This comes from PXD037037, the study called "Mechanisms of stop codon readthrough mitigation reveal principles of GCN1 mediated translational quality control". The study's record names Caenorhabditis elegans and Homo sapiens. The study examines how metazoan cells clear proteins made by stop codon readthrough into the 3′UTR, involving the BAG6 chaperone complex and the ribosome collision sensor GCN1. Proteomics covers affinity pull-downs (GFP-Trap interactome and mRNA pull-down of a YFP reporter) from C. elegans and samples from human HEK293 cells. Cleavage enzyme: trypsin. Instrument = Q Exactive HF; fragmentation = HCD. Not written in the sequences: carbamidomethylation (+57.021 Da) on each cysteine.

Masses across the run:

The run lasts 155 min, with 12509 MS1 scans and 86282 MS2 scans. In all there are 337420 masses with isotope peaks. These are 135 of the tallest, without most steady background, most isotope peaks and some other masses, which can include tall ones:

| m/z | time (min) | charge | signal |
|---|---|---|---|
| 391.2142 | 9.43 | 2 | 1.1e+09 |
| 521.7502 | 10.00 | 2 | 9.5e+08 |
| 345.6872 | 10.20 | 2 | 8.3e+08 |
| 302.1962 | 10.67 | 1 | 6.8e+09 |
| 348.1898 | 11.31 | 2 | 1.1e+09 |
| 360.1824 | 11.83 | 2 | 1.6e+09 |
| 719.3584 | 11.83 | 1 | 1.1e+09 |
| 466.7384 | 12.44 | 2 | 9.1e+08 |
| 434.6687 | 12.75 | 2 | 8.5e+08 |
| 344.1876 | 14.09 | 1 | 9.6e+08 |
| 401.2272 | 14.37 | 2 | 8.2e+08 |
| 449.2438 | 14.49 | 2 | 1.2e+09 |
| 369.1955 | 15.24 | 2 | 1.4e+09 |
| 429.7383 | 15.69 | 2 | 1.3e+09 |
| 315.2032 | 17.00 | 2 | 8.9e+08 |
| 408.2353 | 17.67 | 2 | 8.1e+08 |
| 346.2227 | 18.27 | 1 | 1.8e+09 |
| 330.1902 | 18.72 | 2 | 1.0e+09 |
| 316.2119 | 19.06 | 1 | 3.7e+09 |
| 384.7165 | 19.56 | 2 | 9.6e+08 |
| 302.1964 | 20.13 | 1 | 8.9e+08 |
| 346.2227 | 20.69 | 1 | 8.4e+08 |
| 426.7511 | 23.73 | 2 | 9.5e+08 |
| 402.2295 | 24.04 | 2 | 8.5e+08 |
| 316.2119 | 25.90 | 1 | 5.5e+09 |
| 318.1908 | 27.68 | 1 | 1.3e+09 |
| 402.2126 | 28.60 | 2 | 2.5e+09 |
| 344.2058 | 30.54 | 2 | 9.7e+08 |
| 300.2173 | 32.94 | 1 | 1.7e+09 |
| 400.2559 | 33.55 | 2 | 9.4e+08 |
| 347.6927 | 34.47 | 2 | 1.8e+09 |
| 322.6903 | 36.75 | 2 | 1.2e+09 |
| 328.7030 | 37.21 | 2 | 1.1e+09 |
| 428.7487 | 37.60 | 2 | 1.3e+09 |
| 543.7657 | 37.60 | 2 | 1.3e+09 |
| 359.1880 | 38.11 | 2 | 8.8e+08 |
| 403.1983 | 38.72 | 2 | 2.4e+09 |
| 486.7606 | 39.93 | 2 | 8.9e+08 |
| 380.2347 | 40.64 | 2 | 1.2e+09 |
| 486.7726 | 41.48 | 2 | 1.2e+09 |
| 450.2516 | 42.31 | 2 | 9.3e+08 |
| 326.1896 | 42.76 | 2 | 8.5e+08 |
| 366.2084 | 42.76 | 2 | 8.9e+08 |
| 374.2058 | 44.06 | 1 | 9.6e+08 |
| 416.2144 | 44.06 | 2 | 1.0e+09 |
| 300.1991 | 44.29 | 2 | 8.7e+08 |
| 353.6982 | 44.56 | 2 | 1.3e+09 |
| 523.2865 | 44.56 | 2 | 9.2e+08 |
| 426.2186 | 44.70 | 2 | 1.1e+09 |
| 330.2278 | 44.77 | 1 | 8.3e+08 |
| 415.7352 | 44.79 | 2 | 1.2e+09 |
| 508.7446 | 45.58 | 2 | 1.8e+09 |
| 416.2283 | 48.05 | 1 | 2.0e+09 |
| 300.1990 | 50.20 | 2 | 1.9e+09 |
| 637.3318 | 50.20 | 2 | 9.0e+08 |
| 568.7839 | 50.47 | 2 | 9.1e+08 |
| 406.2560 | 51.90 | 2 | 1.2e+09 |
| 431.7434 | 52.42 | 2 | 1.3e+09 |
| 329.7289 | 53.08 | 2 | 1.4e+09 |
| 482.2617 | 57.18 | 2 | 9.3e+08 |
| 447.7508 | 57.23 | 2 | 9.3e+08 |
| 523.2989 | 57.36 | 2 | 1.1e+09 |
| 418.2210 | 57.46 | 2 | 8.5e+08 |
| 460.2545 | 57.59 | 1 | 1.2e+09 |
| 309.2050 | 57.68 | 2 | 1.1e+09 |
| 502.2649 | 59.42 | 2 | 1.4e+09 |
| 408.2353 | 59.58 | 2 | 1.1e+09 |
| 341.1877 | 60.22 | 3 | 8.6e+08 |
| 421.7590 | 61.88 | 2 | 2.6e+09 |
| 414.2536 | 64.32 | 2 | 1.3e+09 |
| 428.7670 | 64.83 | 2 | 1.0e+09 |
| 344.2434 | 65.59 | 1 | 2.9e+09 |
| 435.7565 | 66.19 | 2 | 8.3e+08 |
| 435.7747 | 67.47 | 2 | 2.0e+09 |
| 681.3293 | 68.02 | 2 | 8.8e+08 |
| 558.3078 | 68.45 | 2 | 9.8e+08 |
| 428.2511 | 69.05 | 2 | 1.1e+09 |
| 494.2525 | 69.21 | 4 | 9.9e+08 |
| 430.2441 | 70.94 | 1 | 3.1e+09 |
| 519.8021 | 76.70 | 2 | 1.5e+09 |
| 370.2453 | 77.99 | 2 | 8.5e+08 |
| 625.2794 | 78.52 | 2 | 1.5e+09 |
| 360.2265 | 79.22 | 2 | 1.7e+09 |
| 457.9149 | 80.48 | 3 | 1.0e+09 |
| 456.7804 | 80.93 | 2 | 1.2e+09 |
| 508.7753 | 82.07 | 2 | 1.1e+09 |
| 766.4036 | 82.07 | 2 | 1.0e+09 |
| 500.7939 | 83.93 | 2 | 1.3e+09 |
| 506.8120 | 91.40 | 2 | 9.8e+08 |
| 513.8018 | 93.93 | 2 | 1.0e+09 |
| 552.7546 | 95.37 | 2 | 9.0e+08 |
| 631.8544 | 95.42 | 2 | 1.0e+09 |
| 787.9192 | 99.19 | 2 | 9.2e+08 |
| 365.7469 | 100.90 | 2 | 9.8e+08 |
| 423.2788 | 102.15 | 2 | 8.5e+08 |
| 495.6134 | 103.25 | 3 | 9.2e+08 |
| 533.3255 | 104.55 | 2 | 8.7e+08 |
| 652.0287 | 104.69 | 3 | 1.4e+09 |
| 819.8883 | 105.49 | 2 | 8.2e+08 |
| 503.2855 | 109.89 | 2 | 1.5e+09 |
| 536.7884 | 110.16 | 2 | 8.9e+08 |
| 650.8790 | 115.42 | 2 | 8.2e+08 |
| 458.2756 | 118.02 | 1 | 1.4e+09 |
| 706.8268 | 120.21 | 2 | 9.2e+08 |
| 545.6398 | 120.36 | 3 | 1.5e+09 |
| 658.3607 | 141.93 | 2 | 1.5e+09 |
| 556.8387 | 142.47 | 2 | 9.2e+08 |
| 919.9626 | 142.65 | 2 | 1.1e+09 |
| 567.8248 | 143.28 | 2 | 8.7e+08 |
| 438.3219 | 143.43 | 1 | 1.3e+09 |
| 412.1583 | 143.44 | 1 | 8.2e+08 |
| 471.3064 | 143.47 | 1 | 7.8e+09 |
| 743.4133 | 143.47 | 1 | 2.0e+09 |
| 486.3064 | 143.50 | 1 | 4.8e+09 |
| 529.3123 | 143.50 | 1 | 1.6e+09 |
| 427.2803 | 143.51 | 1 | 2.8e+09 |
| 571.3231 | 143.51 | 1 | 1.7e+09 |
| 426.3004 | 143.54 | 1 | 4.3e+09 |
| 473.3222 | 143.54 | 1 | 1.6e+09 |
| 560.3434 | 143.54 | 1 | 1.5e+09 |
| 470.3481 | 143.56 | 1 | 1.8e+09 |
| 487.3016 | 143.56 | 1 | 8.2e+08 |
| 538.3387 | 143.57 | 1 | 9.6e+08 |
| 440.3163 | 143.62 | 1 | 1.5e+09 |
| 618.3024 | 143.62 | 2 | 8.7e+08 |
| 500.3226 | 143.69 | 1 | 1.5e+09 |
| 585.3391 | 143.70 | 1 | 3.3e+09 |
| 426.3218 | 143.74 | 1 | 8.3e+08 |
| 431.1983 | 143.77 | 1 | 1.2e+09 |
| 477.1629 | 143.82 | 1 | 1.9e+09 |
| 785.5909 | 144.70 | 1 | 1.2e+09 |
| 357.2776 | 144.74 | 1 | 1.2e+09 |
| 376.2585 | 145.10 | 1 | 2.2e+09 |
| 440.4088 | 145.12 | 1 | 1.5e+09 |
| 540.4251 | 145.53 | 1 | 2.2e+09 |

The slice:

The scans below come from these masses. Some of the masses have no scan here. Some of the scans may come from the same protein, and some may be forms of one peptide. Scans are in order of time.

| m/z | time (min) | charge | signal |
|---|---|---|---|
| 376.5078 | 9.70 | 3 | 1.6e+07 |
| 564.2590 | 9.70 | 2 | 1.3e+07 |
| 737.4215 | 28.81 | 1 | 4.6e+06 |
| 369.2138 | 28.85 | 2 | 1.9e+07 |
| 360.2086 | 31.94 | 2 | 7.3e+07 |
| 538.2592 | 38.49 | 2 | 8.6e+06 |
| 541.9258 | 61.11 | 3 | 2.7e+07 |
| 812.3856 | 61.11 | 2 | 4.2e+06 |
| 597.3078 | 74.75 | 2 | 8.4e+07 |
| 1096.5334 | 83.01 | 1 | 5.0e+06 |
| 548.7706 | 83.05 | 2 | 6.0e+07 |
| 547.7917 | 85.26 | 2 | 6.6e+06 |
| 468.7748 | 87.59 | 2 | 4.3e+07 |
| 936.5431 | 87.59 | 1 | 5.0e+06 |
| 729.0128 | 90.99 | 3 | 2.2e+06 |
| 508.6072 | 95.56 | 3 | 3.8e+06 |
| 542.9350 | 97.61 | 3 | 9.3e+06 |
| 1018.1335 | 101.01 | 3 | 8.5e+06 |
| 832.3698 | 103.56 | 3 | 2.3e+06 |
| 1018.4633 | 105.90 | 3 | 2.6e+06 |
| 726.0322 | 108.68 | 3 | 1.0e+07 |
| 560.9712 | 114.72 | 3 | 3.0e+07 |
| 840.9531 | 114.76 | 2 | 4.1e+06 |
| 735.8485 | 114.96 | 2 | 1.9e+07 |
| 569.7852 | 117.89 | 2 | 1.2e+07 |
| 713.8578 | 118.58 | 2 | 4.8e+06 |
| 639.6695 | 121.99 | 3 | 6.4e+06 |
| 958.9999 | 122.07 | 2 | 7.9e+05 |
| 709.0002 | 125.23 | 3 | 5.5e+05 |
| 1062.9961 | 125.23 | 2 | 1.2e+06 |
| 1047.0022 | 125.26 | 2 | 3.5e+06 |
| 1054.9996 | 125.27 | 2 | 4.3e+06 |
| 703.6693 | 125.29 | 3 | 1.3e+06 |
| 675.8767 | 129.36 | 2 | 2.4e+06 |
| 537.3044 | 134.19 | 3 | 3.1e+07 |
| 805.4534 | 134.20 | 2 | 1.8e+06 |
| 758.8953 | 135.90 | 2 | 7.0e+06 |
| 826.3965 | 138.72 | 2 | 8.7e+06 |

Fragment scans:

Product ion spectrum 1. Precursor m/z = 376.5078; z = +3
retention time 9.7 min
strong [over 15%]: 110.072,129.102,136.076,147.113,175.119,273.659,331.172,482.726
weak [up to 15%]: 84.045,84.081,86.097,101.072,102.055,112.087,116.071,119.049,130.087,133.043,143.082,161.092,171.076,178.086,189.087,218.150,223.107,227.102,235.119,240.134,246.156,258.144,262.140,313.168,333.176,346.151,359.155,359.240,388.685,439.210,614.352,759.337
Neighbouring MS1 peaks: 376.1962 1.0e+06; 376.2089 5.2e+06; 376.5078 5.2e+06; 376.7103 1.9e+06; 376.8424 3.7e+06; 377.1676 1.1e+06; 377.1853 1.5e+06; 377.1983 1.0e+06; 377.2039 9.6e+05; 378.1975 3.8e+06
Putative peptide: YSTDDNTRR
Chance of being right: 99%
Source protein: Peptidase_M13_N domain-containing protein (nep-17, O45569)
What each peak is:
175.119	y1
273.659	y4²⁺
331.172	y5²⁺
388.685	y6²⁺
439.210	y7²⁺
482.726	y8²⁺
759.337	y6-NH3
223.107	a2
161.092	internal ST-CO
171.076	internal ST-H2O
189.087	internal ST
112.087	imm R-NH3
136.076	imm Y

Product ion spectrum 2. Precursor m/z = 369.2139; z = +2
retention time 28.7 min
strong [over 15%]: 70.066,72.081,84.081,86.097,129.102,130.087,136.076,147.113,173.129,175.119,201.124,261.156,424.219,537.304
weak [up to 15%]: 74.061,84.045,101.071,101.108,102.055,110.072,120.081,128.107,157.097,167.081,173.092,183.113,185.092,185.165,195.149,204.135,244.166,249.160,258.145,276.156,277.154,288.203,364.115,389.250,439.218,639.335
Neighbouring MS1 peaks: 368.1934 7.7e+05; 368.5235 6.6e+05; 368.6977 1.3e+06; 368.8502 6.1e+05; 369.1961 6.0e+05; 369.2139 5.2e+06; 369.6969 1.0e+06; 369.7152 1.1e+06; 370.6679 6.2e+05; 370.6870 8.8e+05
Putative peptide: TVLYGGK
Chance of being right: 99%
Source protein: Alpha-1,4 glucan phosphorylase (pygl-1, Q9N5U1)
What each peak is:
147.113	y1
204.135	y2
261.156	y3
424.219	y4
537.304	y5
201.124	b2
129.102	y1-H2O
130.087	y1-NH3
183.113	b2-H2O
74.061	a1
173.129	a2
249.160	internal LY-CO
277.154	internal LY
72.081	imm V
84.081	imm K-NH3
86.097	imm L/I
101.108	imm K
136.076	imm Y

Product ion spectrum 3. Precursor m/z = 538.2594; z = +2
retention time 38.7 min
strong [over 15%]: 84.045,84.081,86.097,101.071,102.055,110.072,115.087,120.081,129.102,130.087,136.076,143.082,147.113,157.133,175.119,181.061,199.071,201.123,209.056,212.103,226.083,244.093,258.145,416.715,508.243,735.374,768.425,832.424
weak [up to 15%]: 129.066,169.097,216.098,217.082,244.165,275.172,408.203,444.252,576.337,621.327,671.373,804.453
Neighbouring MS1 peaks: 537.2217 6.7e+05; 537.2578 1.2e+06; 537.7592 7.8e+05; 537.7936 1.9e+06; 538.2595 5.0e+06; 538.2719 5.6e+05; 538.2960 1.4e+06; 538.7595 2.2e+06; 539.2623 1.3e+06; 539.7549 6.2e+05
Putative peptide: ENPNIDM(+15.99)VK
Chance of being right: 99%
Source protein: Alpha-1,4 glucan phosphorylase (pygl-1, Q9N5U1)
What each peak is:
147.113	y1
508.243	y4
621.327	y5
735.374	y6
832.424	y7
416.715	y7²⁺
244.093	b2
129.102	y1-H2O
130.087	y1-NH3
671.373	y6-CH4SO
768.425	y7-CH4SO
408.203	y7-NH3²⁺
226.083	b2-H2O
102.055	a1
216.098	a2
212.103	internal NP
84.045	imm E-H2O
84.081	imm K-NH3
86.097	imm L/I

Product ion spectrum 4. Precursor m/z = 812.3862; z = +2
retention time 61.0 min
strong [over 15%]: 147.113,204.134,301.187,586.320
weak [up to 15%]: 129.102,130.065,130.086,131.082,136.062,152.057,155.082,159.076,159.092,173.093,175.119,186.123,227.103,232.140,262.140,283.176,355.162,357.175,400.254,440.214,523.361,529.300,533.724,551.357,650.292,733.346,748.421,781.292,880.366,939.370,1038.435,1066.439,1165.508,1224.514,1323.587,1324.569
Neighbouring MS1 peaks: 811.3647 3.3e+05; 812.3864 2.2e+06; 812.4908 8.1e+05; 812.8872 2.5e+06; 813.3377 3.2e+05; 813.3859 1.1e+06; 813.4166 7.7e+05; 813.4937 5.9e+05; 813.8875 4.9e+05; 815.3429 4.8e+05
Putative peptide: SAPEQHCEVWVPGK
Chance of being right: 99%
Source protein: Peptidase_M13_N domain-containing protein (nep-17, O45569)
What each peak is:
147.113	y1
204.134	y2
301.187	y3
400.254	y4
733.346	y12²⁺
159.076	b2
650.292	b6
939.370	b8
1038.435	b9
1224.514	b10
1323.587	b11
129.102	y1-H2O
130.086	y1-NH3
186.123	y2-H2O
283.176	y3-H2O
131.082	a2
155.082	internal PG
227.103	internal PE
355.162	internal PEQ
781.292	internal PEQHCE
159.092	imm W

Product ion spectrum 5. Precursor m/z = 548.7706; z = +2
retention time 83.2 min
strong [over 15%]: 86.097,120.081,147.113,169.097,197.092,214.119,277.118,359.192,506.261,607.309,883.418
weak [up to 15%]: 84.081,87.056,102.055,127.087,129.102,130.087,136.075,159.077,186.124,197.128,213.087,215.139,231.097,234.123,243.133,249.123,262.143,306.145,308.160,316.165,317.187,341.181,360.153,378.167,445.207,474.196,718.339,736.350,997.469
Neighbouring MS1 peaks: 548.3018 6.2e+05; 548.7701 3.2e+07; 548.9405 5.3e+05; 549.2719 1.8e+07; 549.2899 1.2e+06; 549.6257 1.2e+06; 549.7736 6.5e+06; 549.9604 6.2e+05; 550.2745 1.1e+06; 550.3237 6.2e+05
Putative peptide: VNFETFPDK
Chance of being right: 99%
Source protein: Alpha-1,4 glucan phosphorylase (pygl-1, Q9N5U1)
What each peak is:
147.113	y1
262.143	y2
359.192	y3
506.261	y4
607.309	y5
736.350	y6
883.418	y7
997.469	y8
214.119	b2
129.102	y1-H2O
130.087	y1-NH3
341.181	y3-H2O
718.339	y6-H2O
197.092	b2-NH3
186.124	a2
213.087	internal PD
231.097	internal ET
249.123	internal TF
277.118	internal FE
360.153	internal FPD
378.167	internal FET
84.081	imm K-NH3
87.056	imm N
102.055	imm E
120.081	imm F

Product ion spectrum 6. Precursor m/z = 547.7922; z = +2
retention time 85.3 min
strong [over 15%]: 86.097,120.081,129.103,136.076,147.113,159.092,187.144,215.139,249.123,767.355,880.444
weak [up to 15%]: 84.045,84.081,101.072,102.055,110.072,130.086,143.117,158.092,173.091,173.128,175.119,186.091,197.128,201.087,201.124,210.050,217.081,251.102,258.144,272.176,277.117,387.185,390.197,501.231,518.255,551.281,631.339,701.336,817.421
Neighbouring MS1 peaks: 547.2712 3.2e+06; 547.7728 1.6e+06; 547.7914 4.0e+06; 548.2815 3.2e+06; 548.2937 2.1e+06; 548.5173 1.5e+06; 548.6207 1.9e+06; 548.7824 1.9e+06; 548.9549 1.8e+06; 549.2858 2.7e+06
Putative peptide: TLISEFQEK
Chance of being right: 99%
Source protein: Vacuolar protein sorting-associated protein 45 (vps-45, H2KYN0)
What each peak is:
147.113	y1
551.281	y4
767.355	y6
880.444	y7
215.139	b2
129.103	y1-H2O
130.086	y1-NH3
258.144	y2-H2O
387.185	y3-NH3
197.128	b2-H2O
187.144	a2
173.128	internal IS-CO
201.124	internal IS
217.081	internal SE
84.045	imm E-H2O
84.081	imm K-NH3
86.097	imm L/I
101.072	imm Q
102.055	imm E
120.081	imm F
Probable second peptide in the scan: FEWLQNEK (2+), giving b2 277.117, y3 390.197, y4 518.255, y5 631.339, y6 817.421

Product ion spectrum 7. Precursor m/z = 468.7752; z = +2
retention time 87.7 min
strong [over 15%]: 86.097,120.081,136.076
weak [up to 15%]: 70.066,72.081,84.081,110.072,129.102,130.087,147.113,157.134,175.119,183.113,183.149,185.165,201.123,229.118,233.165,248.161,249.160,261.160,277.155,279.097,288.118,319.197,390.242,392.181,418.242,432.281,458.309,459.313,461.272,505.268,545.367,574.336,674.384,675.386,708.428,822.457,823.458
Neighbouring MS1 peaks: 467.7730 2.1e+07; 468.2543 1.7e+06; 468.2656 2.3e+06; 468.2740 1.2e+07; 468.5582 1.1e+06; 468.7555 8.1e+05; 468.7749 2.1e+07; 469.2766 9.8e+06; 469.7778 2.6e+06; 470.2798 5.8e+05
Putative peptide: LDYLLATK
Chance of being right: 98%
Source protein: Peptidase_M13_N domain-containing protein (nep-17, O45569)
What each peak is:
147.113	y1
248.161	y2
319.197	y3
432.281	y4
545.367	y5
708.428	y6
823.458	y7
229.118	b2
392.181	b3
505.268	b4
129.102	y1-H2O
130.087	y1-NH3
201.123	a2
249.160	internal YL-CO
277.155	internal YL
279.097	internal DY
390.242	internal YLL
84.081	imm K-NH3
86.097	imm L/I
136.076	imm Y

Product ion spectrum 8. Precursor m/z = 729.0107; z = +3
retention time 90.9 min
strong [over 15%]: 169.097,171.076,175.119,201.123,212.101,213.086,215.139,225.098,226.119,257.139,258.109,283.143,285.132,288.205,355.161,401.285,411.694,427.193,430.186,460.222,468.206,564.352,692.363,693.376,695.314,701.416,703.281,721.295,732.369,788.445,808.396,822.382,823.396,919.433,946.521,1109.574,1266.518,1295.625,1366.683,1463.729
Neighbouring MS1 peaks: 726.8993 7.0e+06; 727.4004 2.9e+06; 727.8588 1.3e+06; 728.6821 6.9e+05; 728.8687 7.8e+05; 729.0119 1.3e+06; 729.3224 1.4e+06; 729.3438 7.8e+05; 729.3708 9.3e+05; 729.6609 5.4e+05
Putative peptide: HFYDSAPAGEYGTSHYIIR isolated at M+1
Chance of being right: 99%
Source protein: Probable phosphorylase b kinase regulatory subunit alpha (C14B9.8, P34335)
What each peak is:
175.119	y1
288.205	y2
401.285	y3
564.352	y4
701.416	y5
788.445	y6
946.521	y8
1109.574	y9
1295.625	y11
1366.683	y12
1463.729	y13
732.369	y13²⁺
285.132	b2
721.295	b6
430.186	b3-H2O
703.281	b6-H2O
257.139	a2
169.097	internal AP
225.098	internal SH
226.119	internal PAG
258.109	internal AGE
355.161	internal PAGE

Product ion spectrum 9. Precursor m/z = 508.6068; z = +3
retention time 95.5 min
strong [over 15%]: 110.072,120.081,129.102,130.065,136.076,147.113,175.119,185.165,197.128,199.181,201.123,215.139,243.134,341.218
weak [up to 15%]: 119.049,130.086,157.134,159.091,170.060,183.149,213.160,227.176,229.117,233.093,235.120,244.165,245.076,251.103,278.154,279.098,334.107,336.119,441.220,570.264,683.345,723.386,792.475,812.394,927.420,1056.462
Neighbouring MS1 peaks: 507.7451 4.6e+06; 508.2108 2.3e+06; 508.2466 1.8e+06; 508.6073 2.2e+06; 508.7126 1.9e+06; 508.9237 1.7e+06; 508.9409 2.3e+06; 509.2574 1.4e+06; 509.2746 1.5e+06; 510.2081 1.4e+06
Putative peptide: VIADM(+15.99)WPHQGILK
Chance of being right: 90%
Source protein: ABC transporter domain-containing protein (pmp-5, H2L034)
What each peak is:
147.113	y1
792.475	y7
213.160	b2
129.102	y1-H2O
130.086	y1-NH3
185.165	a2
110.072	imm H
159.091	imm W
Probable second peptide in the scan: IIEIEDELEHER (3+), giving y1 175.119, b2 227.176, y3 441.220, y4 570.264, y5 683.345, y6 812.394, y7 927.420, y8 1056.462

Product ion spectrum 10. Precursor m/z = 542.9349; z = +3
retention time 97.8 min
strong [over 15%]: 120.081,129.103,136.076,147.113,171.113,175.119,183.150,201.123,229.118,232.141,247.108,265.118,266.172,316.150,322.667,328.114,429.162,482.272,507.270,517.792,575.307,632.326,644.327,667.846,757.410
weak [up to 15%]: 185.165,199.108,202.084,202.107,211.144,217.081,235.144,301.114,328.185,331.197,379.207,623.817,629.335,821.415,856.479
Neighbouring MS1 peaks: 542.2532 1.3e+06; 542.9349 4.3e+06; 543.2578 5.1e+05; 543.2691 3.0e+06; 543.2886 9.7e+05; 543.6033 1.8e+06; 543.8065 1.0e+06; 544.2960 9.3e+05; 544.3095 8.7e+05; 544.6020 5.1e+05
Putative peptide: EYANDAGFLDSIRR
Chance of being right: 99%
Source protein: Alpha-1,4 glucan phosphorylase (pygl-1, Q9N5U1)
What each peak is:
175.119	y1
266.172	y4²⁺
482.272	y8²⁺
517.792	y9²⁺
575.307	y10²⁺
632.326	y11²⁺
667.846	y12²⁺
629.335	y5-NH3
623.817	y11-NH3²⁺
265.118	a2
201.123	internal SI
229.118	internal LD
301.114	internal AND
316.150	internal LDS
120.081	imm F
136.076	imm Y

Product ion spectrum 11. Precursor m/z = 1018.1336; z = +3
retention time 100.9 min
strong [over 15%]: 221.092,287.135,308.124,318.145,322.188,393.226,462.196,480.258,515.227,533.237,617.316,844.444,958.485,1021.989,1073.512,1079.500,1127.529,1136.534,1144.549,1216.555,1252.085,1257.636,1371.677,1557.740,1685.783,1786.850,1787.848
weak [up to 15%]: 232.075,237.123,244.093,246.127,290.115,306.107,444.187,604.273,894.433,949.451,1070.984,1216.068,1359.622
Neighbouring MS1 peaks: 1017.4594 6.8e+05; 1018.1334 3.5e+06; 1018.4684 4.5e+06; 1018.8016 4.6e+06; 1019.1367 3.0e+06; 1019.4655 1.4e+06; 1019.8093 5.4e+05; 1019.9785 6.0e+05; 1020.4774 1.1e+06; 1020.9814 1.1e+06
Putative peptide: ATYGSAACIDGAQTQGENIADNGGIHSAFR
Chance of being right: 99%
Source protein: Peptidase_M13_N domain-containing protein (nep-17, O45569)
What each peak is:
322.188	y2
393.226	y3
480.258	y4
617.316	y5
844.444	y8
958.485	y9
1073.512	y10
1144.549	y11
1257.636	y12
1371.677	y13
1557.740	y15
1786.850	y17
1021.989	y20²⁺
1079.500	y21²⁺
1216.068	y23²⁺
1127.529	y11-NH3
949.451	y18-NH3²⁺
1070.984	y21-NH3²⁺
318.145	b3-H2O
462.196	b5-H2O
533.237	b6-H2O
604.273	b7-H2O
221.092	internal YG
232.075	internal AC
244.093	internal EN
287.135	internal TQG
290.115	internal YGS-H2O
308.124	internal YGS
1787.848	y17 isotope

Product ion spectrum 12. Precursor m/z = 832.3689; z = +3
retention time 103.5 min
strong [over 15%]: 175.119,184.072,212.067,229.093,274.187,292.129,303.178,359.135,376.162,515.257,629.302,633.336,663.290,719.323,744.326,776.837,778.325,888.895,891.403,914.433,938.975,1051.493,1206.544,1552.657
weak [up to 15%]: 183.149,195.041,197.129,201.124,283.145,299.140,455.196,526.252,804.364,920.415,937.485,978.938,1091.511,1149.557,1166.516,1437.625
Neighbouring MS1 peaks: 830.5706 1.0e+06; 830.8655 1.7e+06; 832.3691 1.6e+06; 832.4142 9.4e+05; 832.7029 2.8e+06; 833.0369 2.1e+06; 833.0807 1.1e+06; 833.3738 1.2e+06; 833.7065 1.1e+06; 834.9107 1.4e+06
Putative peptide: NNFYYQLN(+0.98)GVDDHGIDNPDQR
Chance of being right: 99%
Source protein: ABC transporter domain-containing protein (pmp-5, H2L034)
What each peak is:
175.119	y1
303.178	y2
515.257	y4
629.302	y5
744.326	y6
914.433	y8
1051.493	y9
526.252	y9²⁺
1166.516	y10
1437.625	y13
719.323	y13²⁺
1552.657	y14
776.837	y14²⁺
978.938	y17²⁺
229.093	b2
376.162	b3
888.895	y16-NH3²⁺
212.067	b2-NH3
359.135	b3-NH3
292.129	internal YQ
455.196	internal YYQ

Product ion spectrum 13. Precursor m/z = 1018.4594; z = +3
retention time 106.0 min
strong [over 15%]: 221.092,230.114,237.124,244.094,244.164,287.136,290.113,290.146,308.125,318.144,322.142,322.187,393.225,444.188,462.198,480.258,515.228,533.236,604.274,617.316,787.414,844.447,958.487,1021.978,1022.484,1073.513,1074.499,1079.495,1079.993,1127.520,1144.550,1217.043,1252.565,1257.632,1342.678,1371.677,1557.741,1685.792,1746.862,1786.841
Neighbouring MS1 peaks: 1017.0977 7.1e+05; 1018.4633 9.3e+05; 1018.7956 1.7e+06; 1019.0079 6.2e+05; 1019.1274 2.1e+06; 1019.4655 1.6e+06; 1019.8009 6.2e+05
Relative to scan 11, the neutral mass is about 0.98 Da heavier. Recurring here: that scan's y8, y9, y10, y11, y12, y13, y15 and y17. Shifted by that mass, divided by the ion's charge: that scan's y20²⁺ to 1022.484, y21²⁺ to 1079.993.
Putative peptide: ATYGSAACIDGAQ(+0.98)TQGENIADNGGIHSAFR
Chance of being right: 75%
Close rivals: ATYGSAACIDGAQTQGENIADNGGIHSAFR isolated at M+1, probability 10%; ATYGSAACIDGAQTQ(+0.98)GENIADNGGIHSAFR, probability 5%
Source protein: Peptidase_M13_N domain-containing protein (nep-17, O45569)
What each peak is (first sequence):
322.187	y2
393.225	y3
480.258	y4
617.316	y5
787.414	y7
844.447	y8
958.487	y9
1073.513	y10
1144.550	y11
1257.632	y12
1371.677	y13
1557.741	y15
1685.792	y16
1786.841	y17
1022.484	y20²⁺
1079.993	y21²⁺
1127.520	y11-NH3
318.144	b3-H2O
462.198	b5-H2O
533.236	b6-H2O
604.274	b7-H2O
221.092	internal YG
230.114	internal TQ
244.094	internal EN
287.136	internal TQG
290.113	internal YGS-H2O
308.125	internal YGS
322.142	internal TYG

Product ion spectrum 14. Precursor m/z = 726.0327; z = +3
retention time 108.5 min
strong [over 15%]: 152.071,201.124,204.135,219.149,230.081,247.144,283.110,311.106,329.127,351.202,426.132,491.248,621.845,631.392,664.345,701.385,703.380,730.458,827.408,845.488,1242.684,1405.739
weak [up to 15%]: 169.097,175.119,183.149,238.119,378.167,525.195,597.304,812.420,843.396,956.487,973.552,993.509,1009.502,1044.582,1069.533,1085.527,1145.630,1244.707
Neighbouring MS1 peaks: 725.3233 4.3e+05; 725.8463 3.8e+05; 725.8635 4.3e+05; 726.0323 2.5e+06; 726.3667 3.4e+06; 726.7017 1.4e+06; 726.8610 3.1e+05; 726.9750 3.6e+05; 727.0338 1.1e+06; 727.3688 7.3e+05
Putative peptide: VFVDYM(+15.99)YPTAQDVTNIRK
Chance of being right: 99%
Source protein: Peptidase_M13_N domain-containing protein (nep-17, O45569)
What each peak is:
631.392	y5
730.458	y6
845.488	y7
973.552	y8
1044.582	y9
1145.630	y10
1242.684	y11
621.845	y11²⁺
1405.739	y12
703.380	y12²⁺
247.144	b2
219.149	a2
201.124	internal VT
283.110	internal YM(+15.99)-CO
311.106	internal YM(+15.99)
378.167	internal VDY
426.132	internal DYM(+15.99)

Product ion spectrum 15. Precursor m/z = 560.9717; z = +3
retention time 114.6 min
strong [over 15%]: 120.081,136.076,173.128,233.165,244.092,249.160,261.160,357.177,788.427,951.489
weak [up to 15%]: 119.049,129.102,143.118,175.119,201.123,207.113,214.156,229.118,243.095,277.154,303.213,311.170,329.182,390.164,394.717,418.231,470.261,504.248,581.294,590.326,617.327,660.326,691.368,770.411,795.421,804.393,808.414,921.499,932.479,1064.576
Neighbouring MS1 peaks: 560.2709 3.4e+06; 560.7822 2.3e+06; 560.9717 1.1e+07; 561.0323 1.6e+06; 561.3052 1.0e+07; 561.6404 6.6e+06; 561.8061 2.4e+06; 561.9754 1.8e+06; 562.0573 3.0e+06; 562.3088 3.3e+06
Putative peptide: LFIDQIYPTATDRK
Chance of being right: 99%
Source protein: Peptidase_M13_N domain-containing protein (nep-17, O45569)
What each peak is:
303.213	y2
590.326	y5
691.368	y6
788.427	y7
394.717	y7²⁺
951.489	y8
1064.576	y9
261.160	b2
617.327	b5
129.102	y1-H2O
770.411	y7-H2O
233.165	a2
201.123	internal ID-CO
229.118	internal ID
244.092	internal DQ
249.160	internal IY-CO
277.154	internal IY
357.177	internal IDQ
470.261	internal IDQI
504.248	internal FIDQ
120.081	imm F
136.076	imm Y

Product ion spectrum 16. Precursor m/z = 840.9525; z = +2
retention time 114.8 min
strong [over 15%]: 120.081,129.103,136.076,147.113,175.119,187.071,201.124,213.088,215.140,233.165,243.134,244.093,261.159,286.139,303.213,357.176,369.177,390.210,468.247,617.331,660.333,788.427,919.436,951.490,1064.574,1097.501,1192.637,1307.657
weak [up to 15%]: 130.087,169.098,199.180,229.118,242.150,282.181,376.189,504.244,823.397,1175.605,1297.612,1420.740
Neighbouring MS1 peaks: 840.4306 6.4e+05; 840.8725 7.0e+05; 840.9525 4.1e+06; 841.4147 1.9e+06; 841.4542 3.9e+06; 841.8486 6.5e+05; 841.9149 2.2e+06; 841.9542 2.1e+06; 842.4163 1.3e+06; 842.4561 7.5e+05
The same neutral mass as scan 15, in a different charge state and at about the same time. Shared peaks include that scan's b2, b5, y2, y7, y8 and y9.
Putative peptide: LFIDQIYPTATDRK
Chance of being right: 99%
Source protein: Peptidase_M13_N domain-containing protein (nep-17, O45569)
What each peak is:
147.113	y1
303.213	y2
788.427	y7
951.490	y8
1064.574	y9
1192.637	y10
1307.657	y11
1420.740	y12
261.159	b2
617.331	b5
129.103	y1-H2O
130.087	y1-NH3
1175.605	y10-NH3
233.165	a2
201.124	internal ID-CO
229.118	internal ID
242.150	internal QI
244.093	internal DQ
357.176	internal IDQ
376.189	internal FID
504.244	internal FIDQ
120.081	imm F
136.076	imm Y

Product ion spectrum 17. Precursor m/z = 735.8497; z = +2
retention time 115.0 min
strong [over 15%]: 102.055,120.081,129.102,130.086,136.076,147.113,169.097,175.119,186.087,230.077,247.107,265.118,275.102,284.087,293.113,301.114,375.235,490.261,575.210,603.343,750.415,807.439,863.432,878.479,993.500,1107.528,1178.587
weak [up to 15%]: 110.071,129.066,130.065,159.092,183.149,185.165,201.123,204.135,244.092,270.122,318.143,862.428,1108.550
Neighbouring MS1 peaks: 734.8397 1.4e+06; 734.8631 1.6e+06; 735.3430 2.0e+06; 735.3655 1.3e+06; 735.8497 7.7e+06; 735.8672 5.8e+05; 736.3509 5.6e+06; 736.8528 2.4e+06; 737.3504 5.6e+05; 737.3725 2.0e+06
Putative peptide: EYANDAGFLDSIR
Chance of being right: 99%
Source protein: Alpha-1,4 glucan phosphorylase (pygl-1, Q9N5U1)
What each peak is:
175.119	y1
375.235	y3
490.261	y4
603.343	y5
750.415	y6
807.439	y7
878.479	y8
993.500	y9
1178.587	y11
293.113	b2
275.102	b2-H2O
575.210	b5-H2O
102.055	a1
265.118	a2
129.066	internal AG
186.087	internal AN
201.123	internal SI
230.077	internal ND
244.092	internal DAG
301.114	internal AND
120.081	imm F
136.076	imm Y

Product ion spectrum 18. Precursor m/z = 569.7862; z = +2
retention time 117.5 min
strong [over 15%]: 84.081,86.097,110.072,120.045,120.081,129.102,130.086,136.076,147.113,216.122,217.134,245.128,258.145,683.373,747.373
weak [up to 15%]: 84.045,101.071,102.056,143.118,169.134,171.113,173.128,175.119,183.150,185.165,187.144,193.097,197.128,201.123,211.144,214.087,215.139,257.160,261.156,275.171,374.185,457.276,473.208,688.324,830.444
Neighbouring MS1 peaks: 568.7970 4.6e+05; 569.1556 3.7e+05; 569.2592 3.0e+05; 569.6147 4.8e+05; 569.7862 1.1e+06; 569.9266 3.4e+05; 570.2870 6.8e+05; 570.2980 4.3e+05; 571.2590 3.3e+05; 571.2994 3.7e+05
Putative peptide: FPFPM(+15.99)LDQK
Chance of being right: 99%
Source protein: Peptidase_M13_N domain-containing protein (nep-17, O45569)
What each peak is:
147.113	y1
275.171	y2
747.373	y6
374.185	y6²⁺
245.128	b2
129.102	y1-H2O
130.086	y1-NH3
257.160	y2-H2O
258.145	y2-NH3
683.373	y6-CH4SO
830.444	y7-CH4SO
217.134	a2
473.208	internal PM(+15.99)LD
84.045	imm Q-NH3
84.081	imm K-NH3
86.097	imm L/I
101.071	imm Q
120.081	imm F

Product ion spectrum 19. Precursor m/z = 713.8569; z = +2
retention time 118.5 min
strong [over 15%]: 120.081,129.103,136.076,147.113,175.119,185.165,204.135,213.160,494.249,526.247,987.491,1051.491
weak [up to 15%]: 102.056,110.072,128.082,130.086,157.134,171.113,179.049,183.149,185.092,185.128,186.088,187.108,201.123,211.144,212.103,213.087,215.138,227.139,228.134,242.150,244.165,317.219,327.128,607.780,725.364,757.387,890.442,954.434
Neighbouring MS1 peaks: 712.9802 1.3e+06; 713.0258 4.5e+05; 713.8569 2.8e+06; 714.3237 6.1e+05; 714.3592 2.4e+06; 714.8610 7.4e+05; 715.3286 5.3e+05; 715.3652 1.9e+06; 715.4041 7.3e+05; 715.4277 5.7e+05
Putative peptide: VLYPNDNM(+15.99)FLGK
Chance of being right: 99%
Source protein: Alpha-1,4 glucan phosphorylase (pygl-1, Q9N5U1)
What each peak is:
147.113	y1
204.135	y2
317.219	y3
725.364	y6
954.434	y8
1051.491	y9
526.247	y9²⁺
607.780	y10²⁺
213.160	b2
129.103	y1-H2O
130.086	y1-NH3
187.108	y2-NH3
890.442	y8-CH4SO
987.491	y9-CH4SO
494.249	y9-CH4SO²⁺
185.165	a2
171.113	internal LG
212.103	internal PN
327.128	internal PND
120.081	imm F
136.076	imm Y

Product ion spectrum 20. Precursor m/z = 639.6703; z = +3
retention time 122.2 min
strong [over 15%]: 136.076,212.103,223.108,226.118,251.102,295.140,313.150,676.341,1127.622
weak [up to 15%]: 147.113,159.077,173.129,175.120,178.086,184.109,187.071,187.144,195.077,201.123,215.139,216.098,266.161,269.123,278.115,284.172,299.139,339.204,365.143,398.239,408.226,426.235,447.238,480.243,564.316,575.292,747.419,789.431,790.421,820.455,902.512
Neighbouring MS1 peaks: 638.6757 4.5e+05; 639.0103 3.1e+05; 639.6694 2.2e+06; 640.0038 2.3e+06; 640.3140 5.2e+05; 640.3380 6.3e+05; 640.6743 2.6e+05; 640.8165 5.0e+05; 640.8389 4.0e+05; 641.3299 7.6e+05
Putative peptide: SYNPNTLPQLLTQYHK
Chance of being right: 99%
Source protein: Peptidase_M13_N domain-containing protein (nep-17, O45569)
What each peak is:
147.113	y1
284.172	y2
447.238	y3
575.292	y4
676.341	y5
789.431	y6
902.512	y7
1127.622	y9
564.316	y9²⁺
251.102	b2
365.143	b3
266.161	y2-H2O
223.108	a2
184.109	internal NP-CO
187.144	internal TL-CO
212.103	internal NP
215.139	internal TL
216.098	internal NT
226.118	internal PQ
278.115	internal YN
295.140	internal PNT-H2O
313.150	internal PNT
339.204	internal LPQ
426.235	internal PNTL
136.076	imm Y

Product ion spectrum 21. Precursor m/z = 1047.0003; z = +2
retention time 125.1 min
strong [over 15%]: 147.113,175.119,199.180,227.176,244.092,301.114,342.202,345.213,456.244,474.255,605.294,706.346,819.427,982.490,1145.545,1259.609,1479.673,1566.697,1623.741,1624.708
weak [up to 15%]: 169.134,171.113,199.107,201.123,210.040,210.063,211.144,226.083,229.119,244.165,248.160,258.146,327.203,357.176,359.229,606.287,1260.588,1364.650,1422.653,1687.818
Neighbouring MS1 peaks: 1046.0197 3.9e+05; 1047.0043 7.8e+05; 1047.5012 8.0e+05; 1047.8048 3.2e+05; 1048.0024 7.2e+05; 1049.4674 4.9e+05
Putative peptide: LLDQGSGYNYYITMEPTK
Chance of being right: 99%
Source protein: Peptidase_M13_N domain-containing protein (nep-17, O45569)
What each peak is:
147.113	y1
248.160	y2
345.213	y3
474.255	y4
605.294	y5
706.346	y6
819.427	y7
982.490	y8
1145.545	y9
1259.609	y10
1422.653	y11
1479.673	y12
1566.697	y13
1623.741	y14
227.176	b2
342.202	b3
327.203	y3-H2O
456.244	y4-H2O
199.180	a2
171.113	internal PT-CO
199.107	internal PT
201.123	internal LD-CO
229.119	internal LD
244.092	internal DQ
301.114	internal DQG
357.176	internal LDQ

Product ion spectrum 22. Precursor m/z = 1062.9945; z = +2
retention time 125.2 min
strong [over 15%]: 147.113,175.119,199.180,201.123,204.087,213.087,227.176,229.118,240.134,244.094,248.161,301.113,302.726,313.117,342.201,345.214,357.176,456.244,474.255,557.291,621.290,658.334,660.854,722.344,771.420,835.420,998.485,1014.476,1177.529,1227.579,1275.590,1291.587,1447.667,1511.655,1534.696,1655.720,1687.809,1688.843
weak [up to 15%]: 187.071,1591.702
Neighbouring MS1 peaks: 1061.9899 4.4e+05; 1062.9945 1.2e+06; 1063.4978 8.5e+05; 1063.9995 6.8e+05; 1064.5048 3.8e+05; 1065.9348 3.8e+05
Compared with scan 21, the neutral mass is about 31.99 Da heavier. The peaks in common include that scan's b2, b3, y1, y2, y3 and y4. Moved by the same mass: scan 21's y8 to 1014.476, y9 to 1177.529, y10 to 1291.587, y12 to 1511.655, y14 to 1655.720.
Putative peptide: LLDQGSGYNYYITM(+31.99)EPTK
Chance of being right: 85%
Source protein: Peptidase_M13_N domain-containing protein (nep-17, O45569)
What each peak is:
147.113	y1
248.161	y2
345.214	y3
474.255	y4
1014.476	y8
1177.529	y9
1291.587	y10
1511.655	y12
1655.720	y14
227.176	b2
342.201	b3
456.244	y4-H2O
199.180	a2
201.123	internal LD-CO
229.118	internal LD
244.094	internal DQ
301.113	internal DQG
357.176	internal LDQ

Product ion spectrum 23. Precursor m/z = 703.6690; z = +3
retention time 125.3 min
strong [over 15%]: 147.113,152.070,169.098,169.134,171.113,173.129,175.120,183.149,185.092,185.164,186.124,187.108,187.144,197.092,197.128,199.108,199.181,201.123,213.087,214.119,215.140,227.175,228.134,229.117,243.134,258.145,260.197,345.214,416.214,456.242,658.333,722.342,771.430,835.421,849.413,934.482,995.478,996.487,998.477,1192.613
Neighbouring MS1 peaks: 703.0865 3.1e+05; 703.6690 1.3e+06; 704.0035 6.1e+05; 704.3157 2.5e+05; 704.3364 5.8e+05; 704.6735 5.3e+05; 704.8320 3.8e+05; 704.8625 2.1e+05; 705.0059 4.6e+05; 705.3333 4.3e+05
Compared with scan 21, this peptide measures about 16.00 Da heavier. Shared peaks include scan 21's b2, y1 and y3. Moved by the same mass: that scan's y6 to 722.342, y7 to 835.421, y8 to 998.477.
Putative peptide: LLDQGSGYNYYITM(+15.99)EPTK
Chance of being right: 90%
Source protein: Peptidase_M13_N domain-containing protein (nep-17, O45569)
What each peak is:
147.113	y1
345.214	y3
722.342	y6
835.421	y7
998.477	y8
227.175	b2
456.242	y4-H2O
229.117	y4-NH3²⁺
771.430	y7-CH4SO
199.181	a2

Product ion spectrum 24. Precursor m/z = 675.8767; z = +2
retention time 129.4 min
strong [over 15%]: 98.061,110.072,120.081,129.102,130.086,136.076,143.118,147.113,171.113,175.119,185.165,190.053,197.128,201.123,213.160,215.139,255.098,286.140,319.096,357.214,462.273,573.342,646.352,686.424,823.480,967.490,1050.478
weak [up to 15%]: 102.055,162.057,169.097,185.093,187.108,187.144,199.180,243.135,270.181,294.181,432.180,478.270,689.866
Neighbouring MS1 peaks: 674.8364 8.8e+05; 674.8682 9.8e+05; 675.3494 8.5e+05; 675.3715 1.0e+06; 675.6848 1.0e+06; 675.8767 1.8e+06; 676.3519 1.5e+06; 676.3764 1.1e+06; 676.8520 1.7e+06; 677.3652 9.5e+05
Putative peptide: VLGTIQNFP(+15.99)AFK
Chance of being right: 35%
Source protein: Peptidase_M13_N domain-containing protein (nep-17, O45569), if the peptide is right
What each peak is:
147.113	y1
294.181	y2
478.270	y4
213.160	b2
270.181	b3
129.102	y1-H2O
130.086	y1-NH3
185.165	a2
120.081	imm F

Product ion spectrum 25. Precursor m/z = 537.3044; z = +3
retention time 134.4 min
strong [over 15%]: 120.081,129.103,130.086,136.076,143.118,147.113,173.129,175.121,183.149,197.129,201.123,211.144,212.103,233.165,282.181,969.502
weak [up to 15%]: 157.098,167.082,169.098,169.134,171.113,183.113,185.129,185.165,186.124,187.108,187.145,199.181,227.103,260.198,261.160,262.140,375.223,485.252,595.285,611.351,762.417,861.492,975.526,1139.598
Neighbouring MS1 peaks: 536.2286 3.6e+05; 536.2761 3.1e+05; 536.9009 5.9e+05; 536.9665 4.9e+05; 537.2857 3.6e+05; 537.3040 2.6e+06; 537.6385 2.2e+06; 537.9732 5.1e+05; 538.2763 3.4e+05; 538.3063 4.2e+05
Putative peptide: FLPIAVGTAEHVLDK
Chance of being right: 99%
Source protein: Peptidase_M13_N domain-containing protein (nep-17, O45569)
What each peak is:
147.113	y1
262.140	y2
375.223	y3
611.351	y5
969.502	y9
485.252	y9²⁺
1139.598	y11
261.160	b2
129.103	y1-H2O
130.086	y1-NH3
233.165	a2
282.181	internal PIA
120.081	imm F

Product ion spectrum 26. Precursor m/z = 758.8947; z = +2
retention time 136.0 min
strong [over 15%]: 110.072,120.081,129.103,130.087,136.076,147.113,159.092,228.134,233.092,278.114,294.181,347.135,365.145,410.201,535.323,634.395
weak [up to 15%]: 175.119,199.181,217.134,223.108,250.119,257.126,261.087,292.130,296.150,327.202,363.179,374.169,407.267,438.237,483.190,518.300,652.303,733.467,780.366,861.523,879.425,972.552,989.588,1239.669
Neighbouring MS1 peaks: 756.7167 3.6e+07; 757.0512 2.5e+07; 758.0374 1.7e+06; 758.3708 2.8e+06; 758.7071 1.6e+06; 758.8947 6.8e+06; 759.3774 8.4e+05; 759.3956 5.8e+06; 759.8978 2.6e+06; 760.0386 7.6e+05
Putative peptide: YNSYQQVVQLFK
Chance of being right: 99%
Source protein: Peptidase_M13_N domain-containing protein (nep-17, O45569)
What each peak is:
147.113	y1
294.181	y2
407.267	y3
535.323	y4
634.395	y5
733.467	y6
861.523	y7
989.588	y8
1239.669	y10
278.114	b2
365.145	b3
129.103	y1-H2O
130.087	y1-NH3
518.300	y4-NH3
972.552	y8-NH3
261.087	b2-NH3
347.135	b3-H2O
250.119	a2
228.134	internal QV
257.126	internal QQ
292.130	internal YQ
327.202	internal QVV
120.081	imm F
136.076	imm Y

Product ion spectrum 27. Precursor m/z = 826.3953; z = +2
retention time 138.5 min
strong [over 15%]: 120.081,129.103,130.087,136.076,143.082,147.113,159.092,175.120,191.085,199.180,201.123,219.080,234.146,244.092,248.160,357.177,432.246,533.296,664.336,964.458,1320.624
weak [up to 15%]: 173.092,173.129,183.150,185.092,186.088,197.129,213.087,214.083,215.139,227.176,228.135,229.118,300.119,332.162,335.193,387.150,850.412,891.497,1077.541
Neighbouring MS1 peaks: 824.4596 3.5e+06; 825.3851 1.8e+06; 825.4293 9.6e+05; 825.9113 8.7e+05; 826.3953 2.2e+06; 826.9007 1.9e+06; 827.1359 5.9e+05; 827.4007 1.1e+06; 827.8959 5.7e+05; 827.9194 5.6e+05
Putative peptide: SMIDQLNWMTPSTK
Chance of being right: 99%
Source protein: Peptidase_M13_N domain-containing protein (nep-17, O45569)
What each peak is:
147.113	y1
248.160	y2
335.193	y3
432.246	y4
533.296	y5
664.336	y6
850.412	y7
964.458	y8
1077.541	y9
1320.624	y11
219.080	b2
332.162	b3
129.103	y1-H2O
130.087	y1-NH3
191.085	a2
185.092	internal PS
201.123	internal ID-CO
228.135	internal LN
229.118	internal ID
244.092	internal DQ
357.177	internal IDQ
159.092	imm W

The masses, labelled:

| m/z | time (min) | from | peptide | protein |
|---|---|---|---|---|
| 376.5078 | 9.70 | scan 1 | YSTDDNTRR | nep-17 |
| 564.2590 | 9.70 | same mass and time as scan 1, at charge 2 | YSTDDNTRR | nep-17 |
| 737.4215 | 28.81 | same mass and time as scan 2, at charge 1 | TVLYGGK | pygl-1 |
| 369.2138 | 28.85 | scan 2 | TVLYGGK | pygl-1 |
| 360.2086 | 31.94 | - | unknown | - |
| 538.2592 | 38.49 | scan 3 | ENPNIDM(+15.99)VK | pygl-1 |
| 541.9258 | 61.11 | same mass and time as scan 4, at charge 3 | SAPEQHCEVWVPGK | nep-17 |
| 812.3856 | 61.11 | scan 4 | SAPEQHCEVWVPGK | nep-17 |
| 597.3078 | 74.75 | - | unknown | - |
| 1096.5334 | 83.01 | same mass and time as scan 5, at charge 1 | VNFETFPDK | pygl-1 |
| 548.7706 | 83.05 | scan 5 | VNFETFPDK | pygl-1 |
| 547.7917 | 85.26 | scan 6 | TLISEFQEK | vps-45 |
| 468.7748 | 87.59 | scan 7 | LDYLLATK | nep-17 |
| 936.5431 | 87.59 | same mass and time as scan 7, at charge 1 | LDYLLATK | nep-17 |
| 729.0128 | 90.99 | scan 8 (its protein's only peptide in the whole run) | HFYDSAPAGEYGTSHYIIR isolated at M+1 | C14B9.8 (rests on one peptide) |
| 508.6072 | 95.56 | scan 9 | VIADM(+15.99)WPHQGILK | pmp-5 |
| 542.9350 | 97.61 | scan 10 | EYANDAGFLDSIRR | pygl-1 |
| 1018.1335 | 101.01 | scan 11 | ATYGSAACIDGAQTQGENIADNGGIHSAFR | nep-17 |
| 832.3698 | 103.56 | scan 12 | NNFYYQLN(+0.98)GVDDHGIDNPDQR | pmp-5 |
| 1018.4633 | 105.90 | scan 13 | ATYGSAACIDGAQ(+0.98)TQGENIADNGGIHSAFR (modification uncertain) | nep-17 |
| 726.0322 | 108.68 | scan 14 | VFVDYM(+15.99)YPTAQDVTNIRK | nep-17 |
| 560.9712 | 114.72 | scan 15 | LFIDQIYPTATDRK | nep-17 |
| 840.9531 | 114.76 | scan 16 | LFIDQIYPTATDRK | nep-17 |
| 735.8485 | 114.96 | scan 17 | EYANDAGFLDSIR | pygl-1 |
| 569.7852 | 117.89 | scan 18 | FPFPM(+15.99)LDQK | nep-17 |
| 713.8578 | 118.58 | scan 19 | VLYPNDNM(+15.99)FLGK | pygl-1 |
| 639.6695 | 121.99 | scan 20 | SYNPNTLPQLLTQYHK | nep-17 |
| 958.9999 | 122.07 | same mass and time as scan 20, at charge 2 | SYNPNTLPQLLTQYHK | nep-17 |
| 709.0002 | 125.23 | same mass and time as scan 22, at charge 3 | LLDQGSGYNYYITM(+31.99)EPTK | nep-17 |
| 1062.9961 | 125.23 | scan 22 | LLDQGSGYNYYITM(+31.99)EPTK | nep-17 |
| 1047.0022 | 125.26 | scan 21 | LLDQGSGYNYYITMEPTK | nep-17 |
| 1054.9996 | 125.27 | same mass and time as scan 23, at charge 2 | LLDQGSGYNYYITM(+15.99)EPTK | nep-17 |
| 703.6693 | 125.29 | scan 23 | LLDQGSGYNYYITM(+15.99)EPTK | nep-17 |
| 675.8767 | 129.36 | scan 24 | VLGTIQNFP(+15.99)AFK (only a guess) | nep-17, if the peptide is right |
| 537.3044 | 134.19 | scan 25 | FLPIAVGTAEHVLDK | nep-17 |
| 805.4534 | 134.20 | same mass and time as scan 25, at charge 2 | FLPIAVGTAEHVLDK | nep-17 |
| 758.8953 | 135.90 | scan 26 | YNSYQQVVQLFK | nep-17 |
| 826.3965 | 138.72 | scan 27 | SMIDQLNWMTPSTK | nep-17 |

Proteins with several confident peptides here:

- Scans 1, 4, 7, 11, 13, 14, 15, 16, 18, 20, 21, 22, 23, 25, 26 and 27: 12 peptides of Peptidase_M13_N domain-containing protein (nep-17, O45569). These scans cover residues 94-105, 207-215, 321-328, 342-357, 365-397, 496-509, 528-541, 711-740, 1096-1104, 1246-1263 and 1574-1587 of its 1589 residues. Scan 24 may belong here too.
- Scans 2, 3, 5, 10, 17 and 19: 6 peptides of Alpha-1,4 glucan phosphorylase (pygl-1, Q9N5U1). These scans cover residues 313-324, 359-367, 561-574, 630-638 and 640-646 of its 882 residues.
- Scans 9 and 12: 2 peptides of ABC transporter domain-containing protein (pmp-5, H2L034). These scans cover residues 122-142 and 426-438 of its 598 residues.